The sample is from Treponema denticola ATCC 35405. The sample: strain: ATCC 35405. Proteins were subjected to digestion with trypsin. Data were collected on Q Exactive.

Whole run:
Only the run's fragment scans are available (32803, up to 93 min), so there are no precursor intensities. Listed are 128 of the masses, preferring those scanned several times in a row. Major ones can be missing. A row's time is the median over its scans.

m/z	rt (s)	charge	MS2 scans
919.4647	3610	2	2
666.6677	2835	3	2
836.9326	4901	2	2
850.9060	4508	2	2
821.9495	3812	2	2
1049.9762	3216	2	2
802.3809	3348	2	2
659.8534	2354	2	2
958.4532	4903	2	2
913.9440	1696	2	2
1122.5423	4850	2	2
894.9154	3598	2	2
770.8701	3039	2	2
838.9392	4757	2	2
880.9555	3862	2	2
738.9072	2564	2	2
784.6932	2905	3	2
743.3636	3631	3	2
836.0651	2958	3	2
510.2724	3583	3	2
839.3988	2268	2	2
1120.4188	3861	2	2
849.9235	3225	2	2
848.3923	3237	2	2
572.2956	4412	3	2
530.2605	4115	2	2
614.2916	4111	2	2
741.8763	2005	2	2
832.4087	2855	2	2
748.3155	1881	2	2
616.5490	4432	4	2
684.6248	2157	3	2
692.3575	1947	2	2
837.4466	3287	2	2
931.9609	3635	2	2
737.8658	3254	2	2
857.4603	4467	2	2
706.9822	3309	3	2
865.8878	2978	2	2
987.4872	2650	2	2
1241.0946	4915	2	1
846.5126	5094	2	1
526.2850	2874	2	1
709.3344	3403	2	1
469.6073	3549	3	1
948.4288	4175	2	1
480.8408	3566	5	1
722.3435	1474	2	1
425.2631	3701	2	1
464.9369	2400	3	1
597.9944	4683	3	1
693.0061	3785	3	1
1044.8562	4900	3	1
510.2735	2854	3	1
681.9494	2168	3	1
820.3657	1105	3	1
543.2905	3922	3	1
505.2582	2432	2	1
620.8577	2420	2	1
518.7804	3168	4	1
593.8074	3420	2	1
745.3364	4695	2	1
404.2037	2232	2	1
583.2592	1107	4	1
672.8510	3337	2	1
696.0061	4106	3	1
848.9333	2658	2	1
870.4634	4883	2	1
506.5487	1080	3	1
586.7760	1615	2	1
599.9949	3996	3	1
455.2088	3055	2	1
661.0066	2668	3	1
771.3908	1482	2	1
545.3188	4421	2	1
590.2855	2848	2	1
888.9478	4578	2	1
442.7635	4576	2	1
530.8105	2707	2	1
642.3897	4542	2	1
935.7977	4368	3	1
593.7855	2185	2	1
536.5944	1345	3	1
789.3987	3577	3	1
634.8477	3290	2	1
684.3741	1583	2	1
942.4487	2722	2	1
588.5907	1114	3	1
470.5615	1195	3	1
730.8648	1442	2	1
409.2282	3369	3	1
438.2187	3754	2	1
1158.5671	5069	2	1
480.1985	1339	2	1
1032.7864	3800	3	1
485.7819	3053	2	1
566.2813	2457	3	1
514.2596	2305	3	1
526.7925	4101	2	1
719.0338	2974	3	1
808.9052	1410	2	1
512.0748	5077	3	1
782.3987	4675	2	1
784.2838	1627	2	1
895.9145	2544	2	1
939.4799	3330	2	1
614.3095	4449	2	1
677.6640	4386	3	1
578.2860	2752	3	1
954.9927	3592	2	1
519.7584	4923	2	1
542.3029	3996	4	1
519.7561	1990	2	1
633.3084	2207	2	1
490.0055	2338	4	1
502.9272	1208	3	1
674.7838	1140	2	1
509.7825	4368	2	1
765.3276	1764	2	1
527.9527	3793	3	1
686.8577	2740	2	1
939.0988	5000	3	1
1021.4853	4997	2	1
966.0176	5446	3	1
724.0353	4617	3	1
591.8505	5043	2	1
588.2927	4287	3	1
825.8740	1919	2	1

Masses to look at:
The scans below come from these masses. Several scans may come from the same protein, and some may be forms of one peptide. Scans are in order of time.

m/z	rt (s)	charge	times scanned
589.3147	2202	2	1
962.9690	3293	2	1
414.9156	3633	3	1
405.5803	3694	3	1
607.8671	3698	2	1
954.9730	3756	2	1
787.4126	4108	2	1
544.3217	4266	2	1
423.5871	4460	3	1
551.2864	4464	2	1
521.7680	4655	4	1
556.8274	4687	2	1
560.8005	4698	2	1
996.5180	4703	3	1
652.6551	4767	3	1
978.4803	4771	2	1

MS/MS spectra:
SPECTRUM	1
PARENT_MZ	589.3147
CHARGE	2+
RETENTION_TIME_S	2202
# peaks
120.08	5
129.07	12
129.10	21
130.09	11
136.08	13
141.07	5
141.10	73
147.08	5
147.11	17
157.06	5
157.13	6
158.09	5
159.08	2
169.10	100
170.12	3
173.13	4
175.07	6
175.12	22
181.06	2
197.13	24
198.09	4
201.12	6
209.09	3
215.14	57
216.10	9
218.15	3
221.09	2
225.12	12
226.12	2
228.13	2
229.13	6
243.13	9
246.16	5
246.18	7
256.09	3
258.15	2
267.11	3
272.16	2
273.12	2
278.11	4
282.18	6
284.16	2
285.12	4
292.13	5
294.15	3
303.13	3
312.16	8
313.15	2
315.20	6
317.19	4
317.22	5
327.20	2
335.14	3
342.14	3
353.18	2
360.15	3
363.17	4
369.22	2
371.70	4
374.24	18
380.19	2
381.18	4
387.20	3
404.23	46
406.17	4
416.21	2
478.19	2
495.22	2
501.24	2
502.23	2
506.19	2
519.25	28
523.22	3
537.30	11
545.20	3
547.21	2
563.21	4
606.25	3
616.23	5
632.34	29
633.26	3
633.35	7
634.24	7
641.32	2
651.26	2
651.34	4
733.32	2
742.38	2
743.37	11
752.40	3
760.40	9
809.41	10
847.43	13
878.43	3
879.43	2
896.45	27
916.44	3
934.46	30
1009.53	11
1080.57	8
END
Call: PAISGTNYGAVK (99%)
Fragment ions: 129.10 (y_1-18); 130.09 (y_1-17); 136.08 (imm. Y); 141.10 (a_2); 147.11 (y_1); 169.10 (b_2); 228.13 (int. GAV); 246.18 (y_2); 258.15 (int. ISG); 272.16 (int. AIS); 273.12 (int. GTN); 282.18 (b_3); 292.13 (int. YGA); 335.14 (int. NYG); 360.15 (int. SGTN); 369.22 (b_4); 374.24 (y_4); 406.17 (int. NYGA); 537.30 (y_5); 641.32 (b_7); 651.34 (y_6); 752.40 (y_7); 809.41 (y_8); 878.43 (y_9-18); 879.43 (y_9-17); 896.45 (y_9); 1009.53 (y_10); 1080.57 (y_11)

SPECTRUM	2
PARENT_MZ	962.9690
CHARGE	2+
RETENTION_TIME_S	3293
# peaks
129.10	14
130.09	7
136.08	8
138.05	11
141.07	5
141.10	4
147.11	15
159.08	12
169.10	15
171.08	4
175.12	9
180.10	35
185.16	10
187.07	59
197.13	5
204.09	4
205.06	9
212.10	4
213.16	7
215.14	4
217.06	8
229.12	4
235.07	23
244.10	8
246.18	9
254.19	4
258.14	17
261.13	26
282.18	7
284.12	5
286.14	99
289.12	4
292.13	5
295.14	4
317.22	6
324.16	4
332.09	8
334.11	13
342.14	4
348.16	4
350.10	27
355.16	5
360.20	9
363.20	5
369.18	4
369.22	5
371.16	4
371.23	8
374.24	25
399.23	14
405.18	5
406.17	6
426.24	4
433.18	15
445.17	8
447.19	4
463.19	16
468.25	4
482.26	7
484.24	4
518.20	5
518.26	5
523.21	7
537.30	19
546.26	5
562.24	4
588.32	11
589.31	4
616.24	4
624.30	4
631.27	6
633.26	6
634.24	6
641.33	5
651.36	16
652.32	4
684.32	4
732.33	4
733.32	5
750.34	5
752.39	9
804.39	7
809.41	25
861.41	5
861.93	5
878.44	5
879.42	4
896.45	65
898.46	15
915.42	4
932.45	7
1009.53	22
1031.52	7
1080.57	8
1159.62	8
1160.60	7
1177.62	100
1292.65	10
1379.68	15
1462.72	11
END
Relative to scan 1, this peptide measures about 747.31 Da heavier. Shared peaks include scan 1's y_2, y_4, y_5, y_7, y_8, y_9, y_10 and y_11.
Call: GEVIM(+15.99)SDPAISGTNYGAVK (99%)
Fragment ions: 129.10 (y_1-18); 130.09 (y_1-17); 136.08 (imm. Y); 141.10 (int. PA-28); 147.11 (y_1); 159.08 (a_2); 169.10 (int. PA); 185.16 (int. VI-28); 187.07 (b_2); 213.16 (int. VI); 217.06 (int. M(+15.99)S-18); 229.12 (int. EV); 235.07 (int. M(+15.99)S); 246.18 (y_2); 258.14 (a_3); 261.13 (int. IM(+15.99)); 282.18 (int. PAI); 284.12 (int. DPA); 286.14 (b_3); 292.13 (int. YGA); 317.22 (y_3); 332.09 (int. M(+15.99)SD-18); 348.16 (int. IM(+15.99)S); 350.10 (int. M(+15.99)SD); 360.20 (int. VIM(+15.99)); 369.22 (int. PAIS); 371.16 (int. SDPA); 371.23 (a_4); 374.24 (y_4); 399.23 (b_4); 406.17 (int. NYGA); 426.24 (int. PAISG); 463.19 (int. IM(+15.99)SD); 482.26 (b_5-64); 518.26 (a_5); 537.30 (y_5); 546.26 (b_5); 589.31 (y_12^2+); 684.32 (b_7-64); 752.39 (y_7); 809.41 (y_8); 878.44 (y_9-18); 879.42 (y_9-17); 896.45 (y_9); 1009.53 (y_10); 1080.57 (y_11); 1159.62 (y_12-18); 1160.60 (y_12-17); 1177.62 (y_12); 1292.65 (y_13); 1379.68 (y_14); 1462.72 (y_15-64)

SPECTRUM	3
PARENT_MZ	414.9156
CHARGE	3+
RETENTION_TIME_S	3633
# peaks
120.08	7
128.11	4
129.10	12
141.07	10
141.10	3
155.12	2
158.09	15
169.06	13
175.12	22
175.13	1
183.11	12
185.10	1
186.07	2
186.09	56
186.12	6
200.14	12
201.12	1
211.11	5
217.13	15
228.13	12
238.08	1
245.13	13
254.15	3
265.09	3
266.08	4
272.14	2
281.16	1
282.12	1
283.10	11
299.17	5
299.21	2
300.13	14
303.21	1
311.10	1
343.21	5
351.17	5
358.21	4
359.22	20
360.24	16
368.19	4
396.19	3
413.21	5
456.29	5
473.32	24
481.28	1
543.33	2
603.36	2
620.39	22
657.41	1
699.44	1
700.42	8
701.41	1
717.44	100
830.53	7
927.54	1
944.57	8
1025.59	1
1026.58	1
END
Call: INANIPFLGKR (99%)
Fragment ions: 120.08 (imm. F); 158.09 (y_1-17); 175.12 (y_1); 186.09 (int. NA); 186.12 (int. GK); 200.14 (a_2); 211.11 (b_2-17); 217.13 (int. PF-28); 228.13 (b_2); 245.13 (int. PF); 281.16 (b_3-18); 299.17 (b_3); 299.21 (int. LGK); 300.13 (int. NAN); 303.21 (y_2); 343.21 (y_3-17); 358.21 (int. IPF); 359.22 (y_6^2+); 360.24 (y_3); 396.19 (b_4-17); 413.21 (b_4); 456.29 (y_4-17); 473.32 (y_4); 543.33 (int. PFLGK); 603.36 (y_5-17); 620.39 (y_5); 700.42 (y_6-17); 717.44 (y_6); 830.53 (y_7); 927.54 (y_8-17); 944.57 (y_8)

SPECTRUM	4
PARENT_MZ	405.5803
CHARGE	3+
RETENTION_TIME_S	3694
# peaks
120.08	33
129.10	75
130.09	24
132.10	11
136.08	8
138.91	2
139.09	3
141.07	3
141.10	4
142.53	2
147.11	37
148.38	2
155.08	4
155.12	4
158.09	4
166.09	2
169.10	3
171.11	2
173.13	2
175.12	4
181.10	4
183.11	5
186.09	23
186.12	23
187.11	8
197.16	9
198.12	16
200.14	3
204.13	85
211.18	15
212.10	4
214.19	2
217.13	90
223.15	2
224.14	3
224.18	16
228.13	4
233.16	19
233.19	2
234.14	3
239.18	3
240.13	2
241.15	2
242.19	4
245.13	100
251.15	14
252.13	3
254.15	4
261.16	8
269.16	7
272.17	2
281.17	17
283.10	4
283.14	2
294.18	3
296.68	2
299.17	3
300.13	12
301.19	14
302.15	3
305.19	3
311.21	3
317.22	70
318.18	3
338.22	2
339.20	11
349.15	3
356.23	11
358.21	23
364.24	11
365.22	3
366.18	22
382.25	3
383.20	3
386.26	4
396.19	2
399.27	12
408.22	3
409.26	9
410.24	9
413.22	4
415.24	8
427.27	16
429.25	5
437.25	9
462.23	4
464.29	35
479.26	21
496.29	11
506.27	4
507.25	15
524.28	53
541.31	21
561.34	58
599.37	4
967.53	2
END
Call: KINANIPFLGK (99%)
Fragment ions: 120.08 (imm. F); 129.10 (y_1-18); 130.09 (y_1-17); 147.11 (y_1); 158.09 (int. NA-28); 171.11 (int. LG); 186.09 (int. NA); 186.12 (y_2-18); 187.11 (y_2-17); 200.14 (int. IN-28); 204.13 (y_2); 214.19 (a_2); 217.13 (int. PF-28); 224.18 (b_2-18); 228.13 (int. IN); 233.16 (int. FL-28); 242.19 (b_2); 245.13 (int. PF); 261.16 (int. FL); 281.17 (y_5^2+); 299.17 (int. INA); 300.13 (int. NAN); 317.22 (y_3); 338.22 (b_3-18); 339.20 (b_3-17); 356.23 (b_3); 358.21 (int. IPF); 399.27 (a_4); 409.26 (b_4-18); 410.24 (b_4-17); 413.22 (int. INAN); 415.24 (int. PFLG); 427.27 (b_4); 464.29 (y_4); 524.28 (b_5-17); 541.31 (b_5); 561.34 (y_5)

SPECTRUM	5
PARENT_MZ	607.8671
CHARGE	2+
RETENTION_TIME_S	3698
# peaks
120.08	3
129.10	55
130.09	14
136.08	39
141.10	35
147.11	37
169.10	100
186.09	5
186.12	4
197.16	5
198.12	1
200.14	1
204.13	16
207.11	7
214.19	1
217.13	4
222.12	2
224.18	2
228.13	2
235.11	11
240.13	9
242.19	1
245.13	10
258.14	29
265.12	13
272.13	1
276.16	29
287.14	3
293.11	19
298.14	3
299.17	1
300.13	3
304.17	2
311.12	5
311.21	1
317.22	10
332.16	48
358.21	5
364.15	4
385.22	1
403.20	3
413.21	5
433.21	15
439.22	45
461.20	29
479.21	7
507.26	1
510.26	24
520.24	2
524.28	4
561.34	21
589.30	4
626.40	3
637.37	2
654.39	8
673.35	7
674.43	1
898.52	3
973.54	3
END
Same neutral mass as scan 4, at another charge and at about the same time. The peaks in common include that scan's b_2, y_1, y_2, y_3 and y_5.
Call: KINANIPFLGK (99%)
Fragment ions: 120.08 (imm. F); 129.10 (y_1-18); 130.09 (y_1-17); 147.11 (y_1); 186.12 (y_2-18); 204.13 (y_2); 214.19 (a_2); 224.18 (b_2-18); 242.19 (b_2); 317.22 (y_3); 524.28 (b_5-17); 561.34 (y_5); 626.40 (a_6); 637.37 (b_6-17); 654.39 (b_6); 674.43 (y_6); 898.52 (b_8); 973.54 (y_9)

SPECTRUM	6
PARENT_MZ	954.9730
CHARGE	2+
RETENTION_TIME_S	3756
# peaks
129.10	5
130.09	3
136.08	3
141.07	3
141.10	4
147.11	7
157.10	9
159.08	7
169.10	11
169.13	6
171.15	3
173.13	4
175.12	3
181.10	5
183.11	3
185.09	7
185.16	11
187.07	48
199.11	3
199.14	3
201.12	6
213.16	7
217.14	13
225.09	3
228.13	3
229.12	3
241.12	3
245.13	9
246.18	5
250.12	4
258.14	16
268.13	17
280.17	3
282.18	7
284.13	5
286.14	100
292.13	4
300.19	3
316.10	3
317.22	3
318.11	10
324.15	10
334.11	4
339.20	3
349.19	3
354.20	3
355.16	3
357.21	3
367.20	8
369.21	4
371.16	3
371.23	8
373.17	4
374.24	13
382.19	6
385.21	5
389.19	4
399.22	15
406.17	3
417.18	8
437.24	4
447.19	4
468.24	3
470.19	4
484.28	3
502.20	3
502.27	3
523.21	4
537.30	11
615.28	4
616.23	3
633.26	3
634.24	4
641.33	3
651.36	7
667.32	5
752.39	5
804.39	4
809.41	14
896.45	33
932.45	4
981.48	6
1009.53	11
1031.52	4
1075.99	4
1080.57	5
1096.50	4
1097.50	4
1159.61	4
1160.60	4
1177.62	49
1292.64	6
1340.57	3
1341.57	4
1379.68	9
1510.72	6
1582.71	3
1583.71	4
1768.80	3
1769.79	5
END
Relative to scan 2, this peptide measures about 15.99 Da lighter. The peaks in common include scan 2's y_7, y_8, y_9, y_10, y_11, y_12, y_13 and y_14.
Call: GEVIMSDPAISGTNYGAVK (99%)
Fragment ions: 129.10 (y_1-18); 130.09 (y_1-17); 136.08 (imm. Y); 141.10 (int. PA-28); 147.11 (y_1); 159.08 (a_2); 169.10 (int. PA); 173.13 (int. IS-28); 183.11 (int. IS-18); 185.16 (int. VI-28); 187.07 (b_2); 201.12 (int. IS); 213.16 (int. VI); 217.14 (int. IM-28); 228.13 (int. GAV); 229.12 (int. EV); 245.13 (int. IM); 246.18 (y_2); 258.14 (a_3); 268.13 (b_3-18); 282.18 (int. PAI); 284.13 (int. DPA); 286.14 (b_3); 292.13 (int. YGA); 300.19 (y_3-17); 316.10 (int. MSD-18); 317.22 (y_3); 334.11 (int. MSD); 357.21 (y_4-17); 369.21 (int. PAIS); 371.16 (int. SDPA); 371.23 (a_4); 374.24 (y_4); 399.22 (b_4); 406.17 (int. NYGA); 447.19 (int. IMSD); 537.30 (y_5); 752.39 (y_7); 809.41 (y_8); 896.45 (y_9); 1009.53 (y_10); 1080.57 (y_11); 1159.61 (y_12-18); 1160.60 (y_12-17); 1177.62 (y_12); 1292.64 (y_13); 1379.68 (y_14); 1510.72 (y_15)

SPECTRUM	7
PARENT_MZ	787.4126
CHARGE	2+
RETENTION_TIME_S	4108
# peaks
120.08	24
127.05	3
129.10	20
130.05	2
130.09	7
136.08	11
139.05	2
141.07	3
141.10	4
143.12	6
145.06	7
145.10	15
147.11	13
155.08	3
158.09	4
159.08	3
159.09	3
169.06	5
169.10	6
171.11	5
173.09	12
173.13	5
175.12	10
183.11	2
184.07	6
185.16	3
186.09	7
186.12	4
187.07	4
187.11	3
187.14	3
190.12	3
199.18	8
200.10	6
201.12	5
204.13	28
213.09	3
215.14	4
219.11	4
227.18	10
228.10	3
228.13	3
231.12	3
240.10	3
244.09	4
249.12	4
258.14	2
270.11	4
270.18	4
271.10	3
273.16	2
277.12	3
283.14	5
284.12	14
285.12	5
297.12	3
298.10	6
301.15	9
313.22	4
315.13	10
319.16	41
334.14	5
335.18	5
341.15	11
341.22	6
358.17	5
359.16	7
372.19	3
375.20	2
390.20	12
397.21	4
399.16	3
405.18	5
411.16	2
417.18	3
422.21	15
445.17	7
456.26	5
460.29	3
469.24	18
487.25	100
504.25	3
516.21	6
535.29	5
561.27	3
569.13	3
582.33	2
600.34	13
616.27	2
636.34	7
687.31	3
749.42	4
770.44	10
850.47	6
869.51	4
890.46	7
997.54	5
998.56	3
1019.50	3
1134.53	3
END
Call: TAQGEFAVGIIPADGK (99%)
Fragment ions: 120.08 (imm. F); 129.10 (y_1-18); 130.09 (y_1-17); 141.10 (int. PA-28); 143.12 (int. AV-28); 145.10 (a_2); 147.11 (y_1); 155.08 (b_2-18); 158.09 (int. QG-28); 159.08 (int. GE-28); 169.06 (int. GE-18); 169.10 (int. PA); 171.11 (int. AV); 173.09 (b_2); 186.09 (int. QG); 186.12 (y_2-18); 187.07 (int. GE); 187.11 (y_2-17); 199.18 (int. II-28); 200.10 (int. AQ); 204.13 (y_2); 219.11 (int. FA); 227.18 (int. II); 228.13 (int. AVG); 244.09 (int. ADG); 249.12 (int. EF-28); 270.18 (int. VGI); 273.16 (a_3); 277.12 (int. EF); 283.14 (b_3-18); 284.12 (b_3-17); 297.12 (int. QGE-18); 301.15 (b_3); 315.13 (int. QGE); 319.16 (y_3); 334.14 (int. GEF); 341.15 (b_4-17); 341.22 (int. AVGI); 358.17 (b_4); 372.19 (y_4-18); 375.20 (int. FAVG); 390.20 (y_4); 397.21 (int. IPAD); 405.18 (int. GEFA); 469.24 (y_5-18); 487.25 (y_5); 582.33 (y_6-18); 600.34 (y_6); 616.27 (b_6-18); 687.31 (b_7-18); 770.44 (y_8); 869.51 (y_9)
Likely interfering peptide: GSGSGTEFTLTISGMK (2+), giving 145.06 (b_2); 335.18 (y_3); 422.21 (y_4); 535.29 (y_5); 636.34 (y_6); 749.42 (y_7); 850.47 (y_8); 997.54 (y_9)

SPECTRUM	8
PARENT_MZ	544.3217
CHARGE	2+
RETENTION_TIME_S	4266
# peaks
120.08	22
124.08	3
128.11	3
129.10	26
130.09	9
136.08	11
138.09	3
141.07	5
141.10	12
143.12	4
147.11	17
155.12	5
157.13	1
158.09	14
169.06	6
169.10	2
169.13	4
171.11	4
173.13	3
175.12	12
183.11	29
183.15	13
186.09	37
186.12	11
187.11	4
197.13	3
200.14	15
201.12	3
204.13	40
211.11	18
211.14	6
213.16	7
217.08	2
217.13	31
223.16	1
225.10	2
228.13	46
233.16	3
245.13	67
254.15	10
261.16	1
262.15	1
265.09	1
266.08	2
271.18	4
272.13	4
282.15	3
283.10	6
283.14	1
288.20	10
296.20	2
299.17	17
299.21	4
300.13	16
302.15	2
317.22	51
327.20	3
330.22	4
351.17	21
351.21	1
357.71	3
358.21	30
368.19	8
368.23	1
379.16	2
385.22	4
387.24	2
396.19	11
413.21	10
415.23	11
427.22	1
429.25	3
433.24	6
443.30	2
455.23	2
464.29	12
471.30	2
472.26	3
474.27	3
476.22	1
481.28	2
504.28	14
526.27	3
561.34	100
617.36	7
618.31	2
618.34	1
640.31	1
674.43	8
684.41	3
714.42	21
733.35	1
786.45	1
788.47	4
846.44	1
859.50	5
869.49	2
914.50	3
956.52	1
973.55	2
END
Call: INANIPFLGK selected as M+1 (99%)
Fragment ions: 120.08 (imm. F); 129.10 (y_1-18); 130.09 (y_1-17); 143.12 (int. LG-28); 147.11 (y_1); 158.09 (int. NA-28); 171.11 (int. LG); 183.15 (int. IP-28); 186.09 (int. NA); 186.12 (y_2-18); 187.11 (y_2-17); 200.14 (a_2); 204.13 (y_2); 211.11 (b_2-17); 211.14 (int. IP); 217.13 (int. PF-28); 228.13 (b_2); 233.16 (int. FL-28); 245.13 (int. PF); 261.16 (int. FL); 271.18 (a_3); 282.15 (b_3-17); 299.17 (b_3); 299.21 (y_3-18); 300.13 (int. NAN); 317.22 (y_3); 358.21 (int. IPF); 385.22 (a_4); 396.19 (b_4-17); 413.21 (b_4); 415.23 (int. PFLG); 471.30 (int. IPFL); 472.26 (int. NIPF); 561.34 (y_5); 674.43 (y_6); 788.47 (y_7); 859.50 (y_8); 956.52 (y_9-17); 973.55 (y_9)

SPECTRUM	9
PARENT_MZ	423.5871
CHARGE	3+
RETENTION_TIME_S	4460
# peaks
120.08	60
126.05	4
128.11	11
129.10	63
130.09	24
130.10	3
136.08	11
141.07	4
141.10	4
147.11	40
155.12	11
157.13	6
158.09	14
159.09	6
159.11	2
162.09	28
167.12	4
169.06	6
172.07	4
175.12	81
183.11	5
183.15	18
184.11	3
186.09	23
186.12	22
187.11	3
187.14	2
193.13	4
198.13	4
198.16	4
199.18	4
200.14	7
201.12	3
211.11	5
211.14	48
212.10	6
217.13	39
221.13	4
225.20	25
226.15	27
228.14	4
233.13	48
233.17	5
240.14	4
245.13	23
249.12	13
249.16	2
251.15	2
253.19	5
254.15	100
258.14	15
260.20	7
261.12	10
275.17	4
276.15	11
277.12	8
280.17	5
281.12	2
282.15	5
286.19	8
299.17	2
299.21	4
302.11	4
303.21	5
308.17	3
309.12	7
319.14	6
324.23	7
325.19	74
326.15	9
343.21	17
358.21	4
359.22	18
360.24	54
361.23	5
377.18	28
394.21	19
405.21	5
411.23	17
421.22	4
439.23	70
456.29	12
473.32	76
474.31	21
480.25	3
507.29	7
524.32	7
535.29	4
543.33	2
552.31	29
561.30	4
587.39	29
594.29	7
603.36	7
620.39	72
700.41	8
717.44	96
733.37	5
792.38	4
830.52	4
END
Against scan 3, this peptide measures about 26.01 Da heavier. Recurring here: scan 3's y_1, y_2, y_3, y_4, y_5, y_6, y_6^2+ and y_7. Moved by the same mass: scan 3's b_2 to 254.15, b_3 to 325.19, b_4 to 439.23.
Call: (+26.02)-INANIPFLGKR (85%)
Fragment ions: 120.08 (imm. F); 158.09 (y_1-17); 175.12 (y_1); 183.15 (int. IP-28); 186.09 (int. NA); 186.12 (int. GK); 200.14 (int. NI-28); 211.14 (int. IP); 217.13 (int. PF-28); 226.15 (a_2); 228.14 (int. NI); 245.13 (int. PF); 254.15 (b_2); 286.19 (y_2-17); 299.17 (int. ANI); 299.21 (int. LGK); 303.21 (y_2); 325.19 (b_3); 343.21 (y_3-17); 358.21 (int. IPF); 359.22 (y_6^2+); 360.24 (y_3); 411.23 (a_4); 421.22 (b_4-18); 439.23 (b_4); 456.29 (y_4-17); 473.32 (y_4); 524.32 (a_5); 535.29 (b_5-17); 543.33 (int. PFLGK); 552.31 (b_5); 603.36 (y_5-17); 620.39 (y_5); 700.41 (y_6-17); 717.44 (y_6); 830.52 (y_7)

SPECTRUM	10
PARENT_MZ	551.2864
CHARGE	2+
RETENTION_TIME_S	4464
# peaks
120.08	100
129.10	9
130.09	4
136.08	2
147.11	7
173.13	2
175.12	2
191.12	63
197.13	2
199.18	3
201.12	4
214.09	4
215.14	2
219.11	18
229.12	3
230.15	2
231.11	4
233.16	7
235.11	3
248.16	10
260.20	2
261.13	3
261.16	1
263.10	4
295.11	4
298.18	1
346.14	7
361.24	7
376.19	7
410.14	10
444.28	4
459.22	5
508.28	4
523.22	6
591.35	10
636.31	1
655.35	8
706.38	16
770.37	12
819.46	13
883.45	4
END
Call: AFIDFM(+15.99)LTK (99%)
Fragment ions: 120.08 (imm. F); 129.10 (y_1-18); 130.09 (y_1-17); 147.11 (y_1); 191.12 (a_2); 197.13 (int. LT-18); 201.12 (int. ID-28); 215.14 (int. LT); 219.11 (b_2); 229.12 (int. ID); 230.15 (y_2-18); 233.16 (int. FI-28); 235.11 (int. DF-28); 248.16 (y_2); 261.13 (int. M(+15.99)L); 261.16 (int. FI); 263.10 (int. DF); 295.11 (int. FM(+15.99)); 361.24 (y_3); 376.19 (int. FID); 410.14 (int. DFM(+15.99)); 444.28 (y_4-64); 508.28 (y_4); 523.22 (int. IDFM(+15.99)); 591.35 (y_5-64); 655.35 (y_5); 706.38 (y_6-64); 770.37 (y_6); 819.46 (y_7-64); 883.45 (y_7)

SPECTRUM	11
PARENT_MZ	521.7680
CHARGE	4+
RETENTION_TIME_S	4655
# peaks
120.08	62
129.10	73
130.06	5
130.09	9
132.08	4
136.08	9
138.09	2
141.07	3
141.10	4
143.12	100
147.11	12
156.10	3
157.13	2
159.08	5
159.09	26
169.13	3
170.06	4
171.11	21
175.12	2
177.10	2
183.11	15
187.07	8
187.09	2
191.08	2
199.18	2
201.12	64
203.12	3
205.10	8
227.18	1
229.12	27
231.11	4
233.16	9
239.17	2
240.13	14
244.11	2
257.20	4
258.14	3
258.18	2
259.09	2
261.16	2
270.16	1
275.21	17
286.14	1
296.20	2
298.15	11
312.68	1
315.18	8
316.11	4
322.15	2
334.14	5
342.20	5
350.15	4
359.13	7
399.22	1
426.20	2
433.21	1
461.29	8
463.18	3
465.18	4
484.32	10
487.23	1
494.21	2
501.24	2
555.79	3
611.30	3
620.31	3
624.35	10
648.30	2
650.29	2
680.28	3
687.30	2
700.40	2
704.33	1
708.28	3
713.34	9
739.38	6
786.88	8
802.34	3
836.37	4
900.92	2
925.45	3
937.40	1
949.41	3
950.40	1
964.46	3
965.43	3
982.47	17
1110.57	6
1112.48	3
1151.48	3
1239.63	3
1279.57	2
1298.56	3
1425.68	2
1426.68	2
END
Call: GLLDLFGEEKGWDYWKK (99%)
Fragment ions: 120.08 (imm. F); 129.10 (y_1-18); 130.09 (y_1-17); 136.08 (imm. Y); 143.12 (a_2); 147.11 (y_1); 159.08 (int. GE-28); 159.09 (imm. W); 171.11 (b_2); 177.10 (int. FG-28); 187.07 (int. GE); 199.18 (int. LL-28); 201.12 (int. LD-28); 205.10 (int. FG); 227.18 (int. LL); 229.12 (int. LD); 233.16 (int. LF-28); 240.13 (int. EK-18); 244.11 (int. GW); 257.20 (y_2-18); 258.14 (int. EK); 258.18 (y_2-17); 259.09 (int. EE); 261.16 (int. LF); 275.21 (y_2); 312.68 (y_4^2+); 315.18 (int. WK); 316.11 (int. GEE); 322.15 (int. YW-28); 334.14 (int. FGE); 342.20 (int. LLD); 350.15 (int. YW); 359.13 (int. GWD); 399.22 (b_4); 433.21 (int. DLFG); 461.29 (y_3); 463.18 (int. FGEE); 465.18 (int. WDY); 487.23 (int. KGWD); 555.79 (y_8^2+); 611.30 (y_9-18^2+); 620.31 (y_9^2+); 624.35 (y_4); 704.33 (y_11-18^2+); 713.34 (y_11^2+); 739.38 (y_5); 786.88 (y_12^2+); 900.92 (y_14^2+); 925.45 (y_6); 964.46 (y_7-18); 982.47 (y_7); 1110.57 (y_8); 1239.63 (y_9); 1425.68 (y_11); 1426.68 (y_11 M+1)

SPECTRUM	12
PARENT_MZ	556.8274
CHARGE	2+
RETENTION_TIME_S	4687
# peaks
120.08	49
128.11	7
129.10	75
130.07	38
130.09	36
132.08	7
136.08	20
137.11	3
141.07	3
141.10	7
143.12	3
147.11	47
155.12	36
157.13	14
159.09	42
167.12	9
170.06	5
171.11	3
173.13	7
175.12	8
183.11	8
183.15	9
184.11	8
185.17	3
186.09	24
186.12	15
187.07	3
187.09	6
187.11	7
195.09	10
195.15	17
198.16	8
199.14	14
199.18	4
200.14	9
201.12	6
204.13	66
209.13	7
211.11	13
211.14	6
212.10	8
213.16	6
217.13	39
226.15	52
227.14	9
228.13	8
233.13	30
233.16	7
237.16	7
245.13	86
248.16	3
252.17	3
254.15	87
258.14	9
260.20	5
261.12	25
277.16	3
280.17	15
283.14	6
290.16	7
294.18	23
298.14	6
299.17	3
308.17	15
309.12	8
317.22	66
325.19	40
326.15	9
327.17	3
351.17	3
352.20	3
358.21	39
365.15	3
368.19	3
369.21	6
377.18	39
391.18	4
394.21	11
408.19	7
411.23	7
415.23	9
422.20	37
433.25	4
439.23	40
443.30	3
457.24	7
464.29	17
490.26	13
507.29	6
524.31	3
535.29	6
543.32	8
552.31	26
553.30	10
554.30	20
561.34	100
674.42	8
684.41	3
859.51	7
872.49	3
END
Compared with scan 9, the neutral mass is about 156.10 Da lighter. Recurring here: scan 9's b_2, b_3, b_4 and b_5. Shifted by that mass: scan 9's y_2 to 147.11 (y_1 here), y_3 to 204.13 (y_2 here), y_4 to 317.22 (y_3 here), y_5 to 464.29 (y_4 here), y_6 to 561.34 (y_5 here).
Call: (+26.02)-INANIPFLGK (90%)
Fragment ions: 120.08 (imm. F); 129.10 (y_1-18); 130.09 (y_1-17); 143.12 (int. LG-28); 147.11 (y_1); 171.11 (int. LG); 183.15 (int. IP-28); 186.09 (int. NA); 186.12 (y_2-18); 187.11 (y_2-17); 200.14 (int. NI-28); 204.13 (y_2); 211.14 (int. IP); 217.13 (int. PF-28); 226.15 (a_2); 228.13 (int. NI); 245.13 (int. PF); 254.15 (b_2); 299.17 (int. ANI); 317.22 (y_3); 325.19 (b_3); 358.21 (int. IPF); 415.23 (int. PFLG); 422.20 (b_4-17); 439.23 (b_4); 464.29 (y_4); 524.31 (a_5); 535.29 (b_5-17); 552.31 (b_5); 561.34 (y_5); 674.42 (y_6); 859.51 (y_8)

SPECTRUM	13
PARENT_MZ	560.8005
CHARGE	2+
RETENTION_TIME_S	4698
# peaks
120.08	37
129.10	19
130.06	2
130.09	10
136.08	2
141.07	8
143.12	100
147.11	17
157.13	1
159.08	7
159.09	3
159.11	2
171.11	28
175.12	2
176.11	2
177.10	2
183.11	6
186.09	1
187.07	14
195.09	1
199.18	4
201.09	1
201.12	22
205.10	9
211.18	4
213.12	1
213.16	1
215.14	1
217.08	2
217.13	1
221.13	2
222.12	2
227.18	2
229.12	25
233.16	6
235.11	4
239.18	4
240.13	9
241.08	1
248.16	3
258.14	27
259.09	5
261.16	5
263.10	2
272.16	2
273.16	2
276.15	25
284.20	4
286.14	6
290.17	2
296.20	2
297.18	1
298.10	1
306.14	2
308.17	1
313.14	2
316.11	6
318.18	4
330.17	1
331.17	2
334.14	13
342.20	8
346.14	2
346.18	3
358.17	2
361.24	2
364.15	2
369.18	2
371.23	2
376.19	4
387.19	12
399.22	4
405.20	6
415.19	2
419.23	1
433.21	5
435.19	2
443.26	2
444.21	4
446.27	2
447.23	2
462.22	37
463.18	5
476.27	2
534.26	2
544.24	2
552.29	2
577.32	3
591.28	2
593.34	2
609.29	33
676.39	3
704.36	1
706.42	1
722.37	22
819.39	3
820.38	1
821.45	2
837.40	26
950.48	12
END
Compared with scan 11, the neutral mass is about 963.46 Da lighter. The peaks in common include that scan's b_2, b_4 and y_1. Moved by the same mass: scan 11's y_11 to 462.22 (y_4 here).
Call: GLLDLFGEEK (99%)
Fragment ions: 120.08 (imm. F); 129.10 (y_1-18); 130.09 (y_1-17); 143.12 (a_2); 147.11 (y_1); 159.08 (int. GE-28); 171.11 (b_2); 177.10 (int. FG-28); 187.07 (int. GE); 199.18 (int. LL-28); 201.12 (int. LD-28); 205.10 (int. FG); 227.18 (int. LL); 229.12 (int. LD); 233.16 (int. LF-28); 241.08 (int. EE-18); 258.14 (y_2-18); 259.09 (int. EE); 261.16 (int. LF); 276.15 (y_2); 284.20 (b_3); 298.10 (int. GEE-18); 316.11 (int. GEE); 318.18 (int. LFG); 334.14 (int. FGE); 342.20 (int. LLD); 371.23 (a_4); 376.19 (int. DLF); 387.19 (y_3-18); 399.22 (b_4); 405.20 (y_3); 433.21 (int. DLFG); 444.21 (y_4-18); 447.23 (int. LFGE); 462.22 (y_4); 463.18 (int. FGEE); 591.28 (y_5-18); 609.29 (y_5); 704.36 (y_6-18); 722.37 (y_6); 819.39 (y_7-18); 837.40 (y_7); 950.48 (y_8)

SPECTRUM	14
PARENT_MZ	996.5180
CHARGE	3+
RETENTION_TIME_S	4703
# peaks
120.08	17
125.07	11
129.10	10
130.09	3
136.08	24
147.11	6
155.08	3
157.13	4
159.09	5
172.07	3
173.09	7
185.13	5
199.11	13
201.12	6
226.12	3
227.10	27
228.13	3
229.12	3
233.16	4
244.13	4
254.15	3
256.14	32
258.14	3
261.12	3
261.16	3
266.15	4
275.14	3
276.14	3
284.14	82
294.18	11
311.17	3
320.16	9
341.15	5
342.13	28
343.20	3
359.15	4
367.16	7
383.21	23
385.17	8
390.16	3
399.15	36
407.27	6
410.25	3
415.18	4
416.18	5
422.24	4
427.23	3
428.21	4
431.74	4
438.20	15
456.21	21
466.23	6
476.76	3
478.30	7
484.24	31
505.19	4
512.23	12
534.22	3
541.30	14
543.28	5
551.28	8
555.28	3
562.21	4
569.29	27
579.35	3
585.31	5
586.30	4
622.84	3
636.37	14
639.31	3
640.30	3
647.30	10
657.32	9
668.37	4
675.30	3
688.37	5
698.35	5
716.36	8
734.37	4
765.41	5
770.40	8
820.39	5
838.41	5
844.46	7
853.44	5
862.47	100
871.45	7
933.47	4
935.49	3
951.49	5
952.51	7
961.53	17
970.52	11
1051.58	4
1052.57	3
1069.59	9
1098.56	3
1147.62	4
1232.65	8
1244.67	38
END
Call: LADDKNLTVVYPEDGIPWVPEGTAIFK (99%)
Fragment ions: 120.08 (imm. F); 129.10 (y_1-18); 130.09 (y_1-17); 136.08 (imm. Y); 147.11 (y_1); 155.08 (int. TA-18); 157.13 (a_2); 159.09 (imm. W); 173.09 (int. TA); 185.13 (b_2); 199.11 (int. PE-28); 201.12 (int. TV); 227.10 (int. PE); 228.13 (int. NL); 233.16 (int. IF-28); 244.13 (int. DK); 256.14 (int. PW-28); 261.12 (int. YP); 261.16 (int. IF); 284.14 (int. PW); 294.18 (y_2); 320.16 (b_6-18^2+); 342.13 (int. PED); 343.20 (int. GTAI); 359.15 (int. DDK); 383.21 (y_7^2+); 385.17 (int. PEGT); 390.16 (int. YPE); 399.15 (int. PEDG); 407.27 (y_3); 415.18 (b_4); 427.23 (b_8-18^2+); 431.74 (y_8^2+); 456.21 (int. PEGTA); 476.76 (b_9-18^2+); 478.30 (y_4); 505.19 (int. YPED); 512.23 (int. PEDGI); 543.28 (b_5); 569.29 (int. PEGTAI); 579.35 (y_5); 622.84 (y_11^2+); 636.37 (y_6); 639.31 (b_6-18); 657.32 (b_6); 765.41 (y_7); 770.40 (b_7); 844.46 (y_8-18); 853.44 (b_8-18); 862.47 (y_8); 871.45 (b_8); 952.51 (b_9-18); 961.53 (y_9); 970.52 (b_9); 1051.58 (b_10-18); 1052.57 (b_10-17); 1069.59 (b_10); 1147.62 (y_10); 1232.65 (b_11); 1244.67 (y_11)

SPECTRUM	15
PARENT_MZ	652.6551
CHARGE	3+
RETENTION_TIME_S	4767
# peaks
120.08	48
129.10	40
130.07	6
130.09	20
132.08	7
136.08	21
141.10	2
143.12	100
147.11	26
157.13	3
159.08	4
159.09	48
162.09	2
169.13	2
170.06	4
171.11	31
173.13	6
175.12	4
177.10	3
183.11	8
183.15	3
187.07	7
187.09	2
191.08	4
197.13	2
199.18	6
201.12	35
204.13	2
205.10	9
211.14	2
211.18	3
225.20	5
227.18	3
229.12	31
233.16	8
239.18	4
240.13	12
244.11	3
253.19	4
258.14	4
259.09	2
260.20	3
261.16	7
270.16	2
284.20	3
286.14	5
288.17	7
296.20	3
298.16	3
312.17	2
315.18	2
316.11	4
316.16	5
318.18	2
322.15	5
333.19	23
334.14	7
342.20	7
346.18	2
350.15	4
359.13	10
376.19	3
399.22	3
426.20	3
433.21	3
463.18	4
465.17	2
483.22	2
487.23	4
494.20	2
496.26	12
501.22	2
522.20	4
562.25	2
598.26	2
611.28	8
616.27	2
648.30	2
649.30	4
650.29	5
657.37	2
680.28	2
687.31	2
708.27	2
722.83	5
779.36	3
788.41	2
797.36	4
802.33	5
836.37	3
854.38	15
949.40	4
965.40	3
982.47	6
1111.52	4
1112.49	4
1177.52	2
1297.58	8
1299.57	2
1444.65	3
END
Against scan 11, this peptide measures about 128.10 Da lighter. Recurring here: scan 11's b_2, b_4 and y_1. Shifted by that mass: that scan's y_3 to 333.19 (y_2 here), y_4 to 496.26 (y_3 here), y_5 to 611.28 (y_4 here), y_6 to 797.36 (y_5 here), y_7 to 854.38 (y_6 here).
Call: GLLDLFGEEKGWDYWK (99%)
Fragment ions: 120.08 (imm. F); 129.10 (y_1-18); 130.09 (y_1-17); 136.08 (imm. Y); 143.12 (a_2); 147.11 (y_1); 159.08 (int. GE-28); 159.09 (imm. W); 171.11 (b_2); 177.10 (int. FG-28); 187.07 (int. GE); 199.18 (int. LL-28); 201.12 (int. LD-28); 205.10 (int. FG); 227.18 (int. LL); 229.12 (int. LD); 233.16 (int. LF-28); 240.13 (int. EK-18); 244.11 (int. GW); 258.14 (int. EK); 259.09 (int. EE); 261.16 (int. LF); 284.20 (b_3); 316.11 (int. GEE); 316.16 (y_2-17); 318.18 (int. LFG); 322.15 (int. YW-28); 333.19 (y_2); 334.14 (int. FGE); 342.20 (int. LLD); 350.15 (int. YW); 359.13 (int. GWD); 376.19 (int. DLF); 399.22 (b_4); 433.21 (int. DLFG); 463.18 (int. FGEE); 487.23 (int. KGWD); 496.26 (y_3); 522.20 (int. GWDY); 611.28 (y_4); 649.30 (y_10^2+); 722.83 (y_11^2+); 779.36 (y_5-18); 797.36 (y_5); 836.37 (y_6-18); 854.38 (y_6); 982.47 (y_7); 1111.52 (y_8); 1297.58 (y_10); 1444.65 (y_11)

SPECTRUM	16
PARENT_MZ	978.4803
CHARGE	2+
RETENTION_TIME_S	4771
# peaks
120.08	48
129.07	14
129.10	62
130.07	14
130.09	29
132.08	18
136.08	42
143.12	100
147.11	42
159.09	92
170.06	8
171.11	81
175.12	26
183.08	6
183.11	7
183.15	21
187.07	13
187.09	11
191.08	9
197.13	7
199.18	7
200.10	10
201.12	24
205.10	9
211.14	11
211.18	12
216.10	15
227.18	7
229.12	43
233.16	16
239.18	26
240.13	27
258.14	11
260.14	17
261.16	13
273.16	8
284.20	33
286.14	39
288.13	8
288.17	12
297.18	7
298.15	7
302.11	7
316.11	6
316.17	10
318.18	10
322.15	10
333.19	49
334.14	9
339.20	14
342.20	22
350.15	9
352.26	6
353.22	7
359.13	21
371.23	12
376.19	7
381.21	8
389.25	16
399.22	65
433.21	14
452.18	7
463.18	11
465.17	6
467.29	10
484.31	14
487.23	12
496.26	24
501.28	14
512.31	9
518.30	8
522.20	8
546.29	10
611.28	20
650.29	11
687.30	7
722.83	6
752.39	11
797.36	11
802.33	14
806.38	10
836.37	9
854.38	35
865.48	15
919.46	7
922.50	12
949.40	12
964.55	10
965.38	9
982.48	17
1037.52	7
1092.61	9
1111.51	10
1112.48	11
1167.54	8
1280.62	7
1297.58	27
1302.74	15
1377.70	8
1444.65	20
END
The same neutral mass as scan 15, in a different charge state and at about the same time. The peaks in common include that scan's y_4, y_5, y_6, y_7, y_8, y_10, y_11 and y_11^2+.
Call: GLLDLFGEEKGWDYWK (99%)
Fragment ions: 120.08 (imm. F); 129.10 (y_1-18); 130.09 (y_1-17); 136.08 (imm. Y); 143.12 (a_2); 147.11 (y_1); 159.09 (imm. W); 171.11 (b_2); 187.07 (int. GE); 199.18 (int. LL-28); 201.12 (int. LD-28); 205.10 (int. FG); 227.18 (int. LL); 229.12 (int. LD); 233.16 (int. LF-28); 240.13 (int. EK-18); 258.14 (int. EK); 261.16 (int. LF); 284.20 (b_3); 302.11 (int. WD); 316.17 (y_2-17); 318.18 (int. LFG); 322.15 (int. YW-28); 333.19 (y_2); 334.14 (int. FGE); 342.20 (int. LLD); 350.15 (int. YW); 359.13 (int. GWD); 371.23 (a_4); 376.19 (int. DLF); 381.21 (b_4-18); 399.22 (b_4); 433.21 (int. DLFG); 463.18 (int. FGEE); 484.31 (a_5); 487.23 (int. KGWD); 496.26 (y_3); 512.31 (b_5); 522.20 (int. GWDY); 611.28 (y_4); 722.83 (y_11^2+); 797.36 (y_5); 836.37 (y_6-18); 854.38 (y_6); 982.48 (y_7); 1111.51 (y_8); 1297.58 (y_10); 1444.65 (y_11)

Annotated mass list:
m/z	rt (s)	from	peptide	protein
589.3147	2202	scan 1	PAISGTNYGAVK	ABC transporter, periplasmic substrate-binding protein (Q73QQ7)
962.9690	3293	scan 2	GEVIM(+15.99)SDPAISGTNYGAVK	ABC transporter, periplasmic substrate-binding protein (Q73QQ7)
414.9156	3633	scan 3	INANIPFLGKR	ABC transporter, periplasmic substrate-binding protein (Q73QQ7)
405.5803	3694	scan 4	KINANIPFLGK	ABC transporter, periplasmic substrate-binding protein (Q73QQ7)
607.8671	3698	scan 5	KINANIPFLGK	ABC transporter, periplasmic substrate-binding protein (Q73QQ7)
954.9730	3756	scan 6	GEVIMSDPAISGTNYGAVK	ABC transporter, periplasmic substrate-binding protein (Q73QQ7)
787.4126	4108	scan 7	TAQGEFAVGIIPADGK	ABC transporter, periplasmic substrate-binding protein (Q73QQ7)
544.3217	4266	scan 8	INANIPFLGK selected as M+1	ABC transporter, periplasmic substrate-binding protein (Q73QQ7)
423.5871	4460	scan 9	(+26.02)-INANIPFLGKR	ABC transporter, periplasmic substrate-binding protein (Q73QQ7)
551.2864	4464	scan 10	AFIDFM(+15.99)LTK	ABC transporter, periplasmic substrate-binding protein (Q73QQ7)
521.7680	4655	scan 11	GLLDLFGEEKGWDYWKK	ABC transporter, periplasmic substrate-binding protein (Q73QQ7)
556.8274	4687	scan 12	(+26.02)-INANIPFLGK	ABC transporter, periplasmic substrate-binding protein (Q73QQ7)
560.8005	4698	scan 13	GLLDLFGEEK	ABC transporter, periplasmic substrate-binding protein (Q73QQ7)
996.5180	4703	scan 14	LADDKNLTVVYPEDGIPWVPEGTAIFK	ABC transporter, periplasmic substrate-binding protein (Q73QQ7)
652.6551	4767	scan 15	GLLDLFGEEKGWDYWK	ABC transporter, periplasmic substrate-binding protein (Q73QQ7)
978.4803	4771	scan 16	GLLDLFGEEKGWDYWK	ABC transporter, periplasmic substrate-binding protein (Q73QQ7)

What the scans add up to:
- Scans 1, 2, 3, 4, 5, 6, 7, 8, 9, 10, 11, 12, 13, 14, 15 and 16: 11 peptides of ABC transporter, periplasmic substrate-binding protein (TDE_0386, Q73QQ7). These scans cover residues 161-207, 215-230, 234-260 and 270-278 of its 338 residues.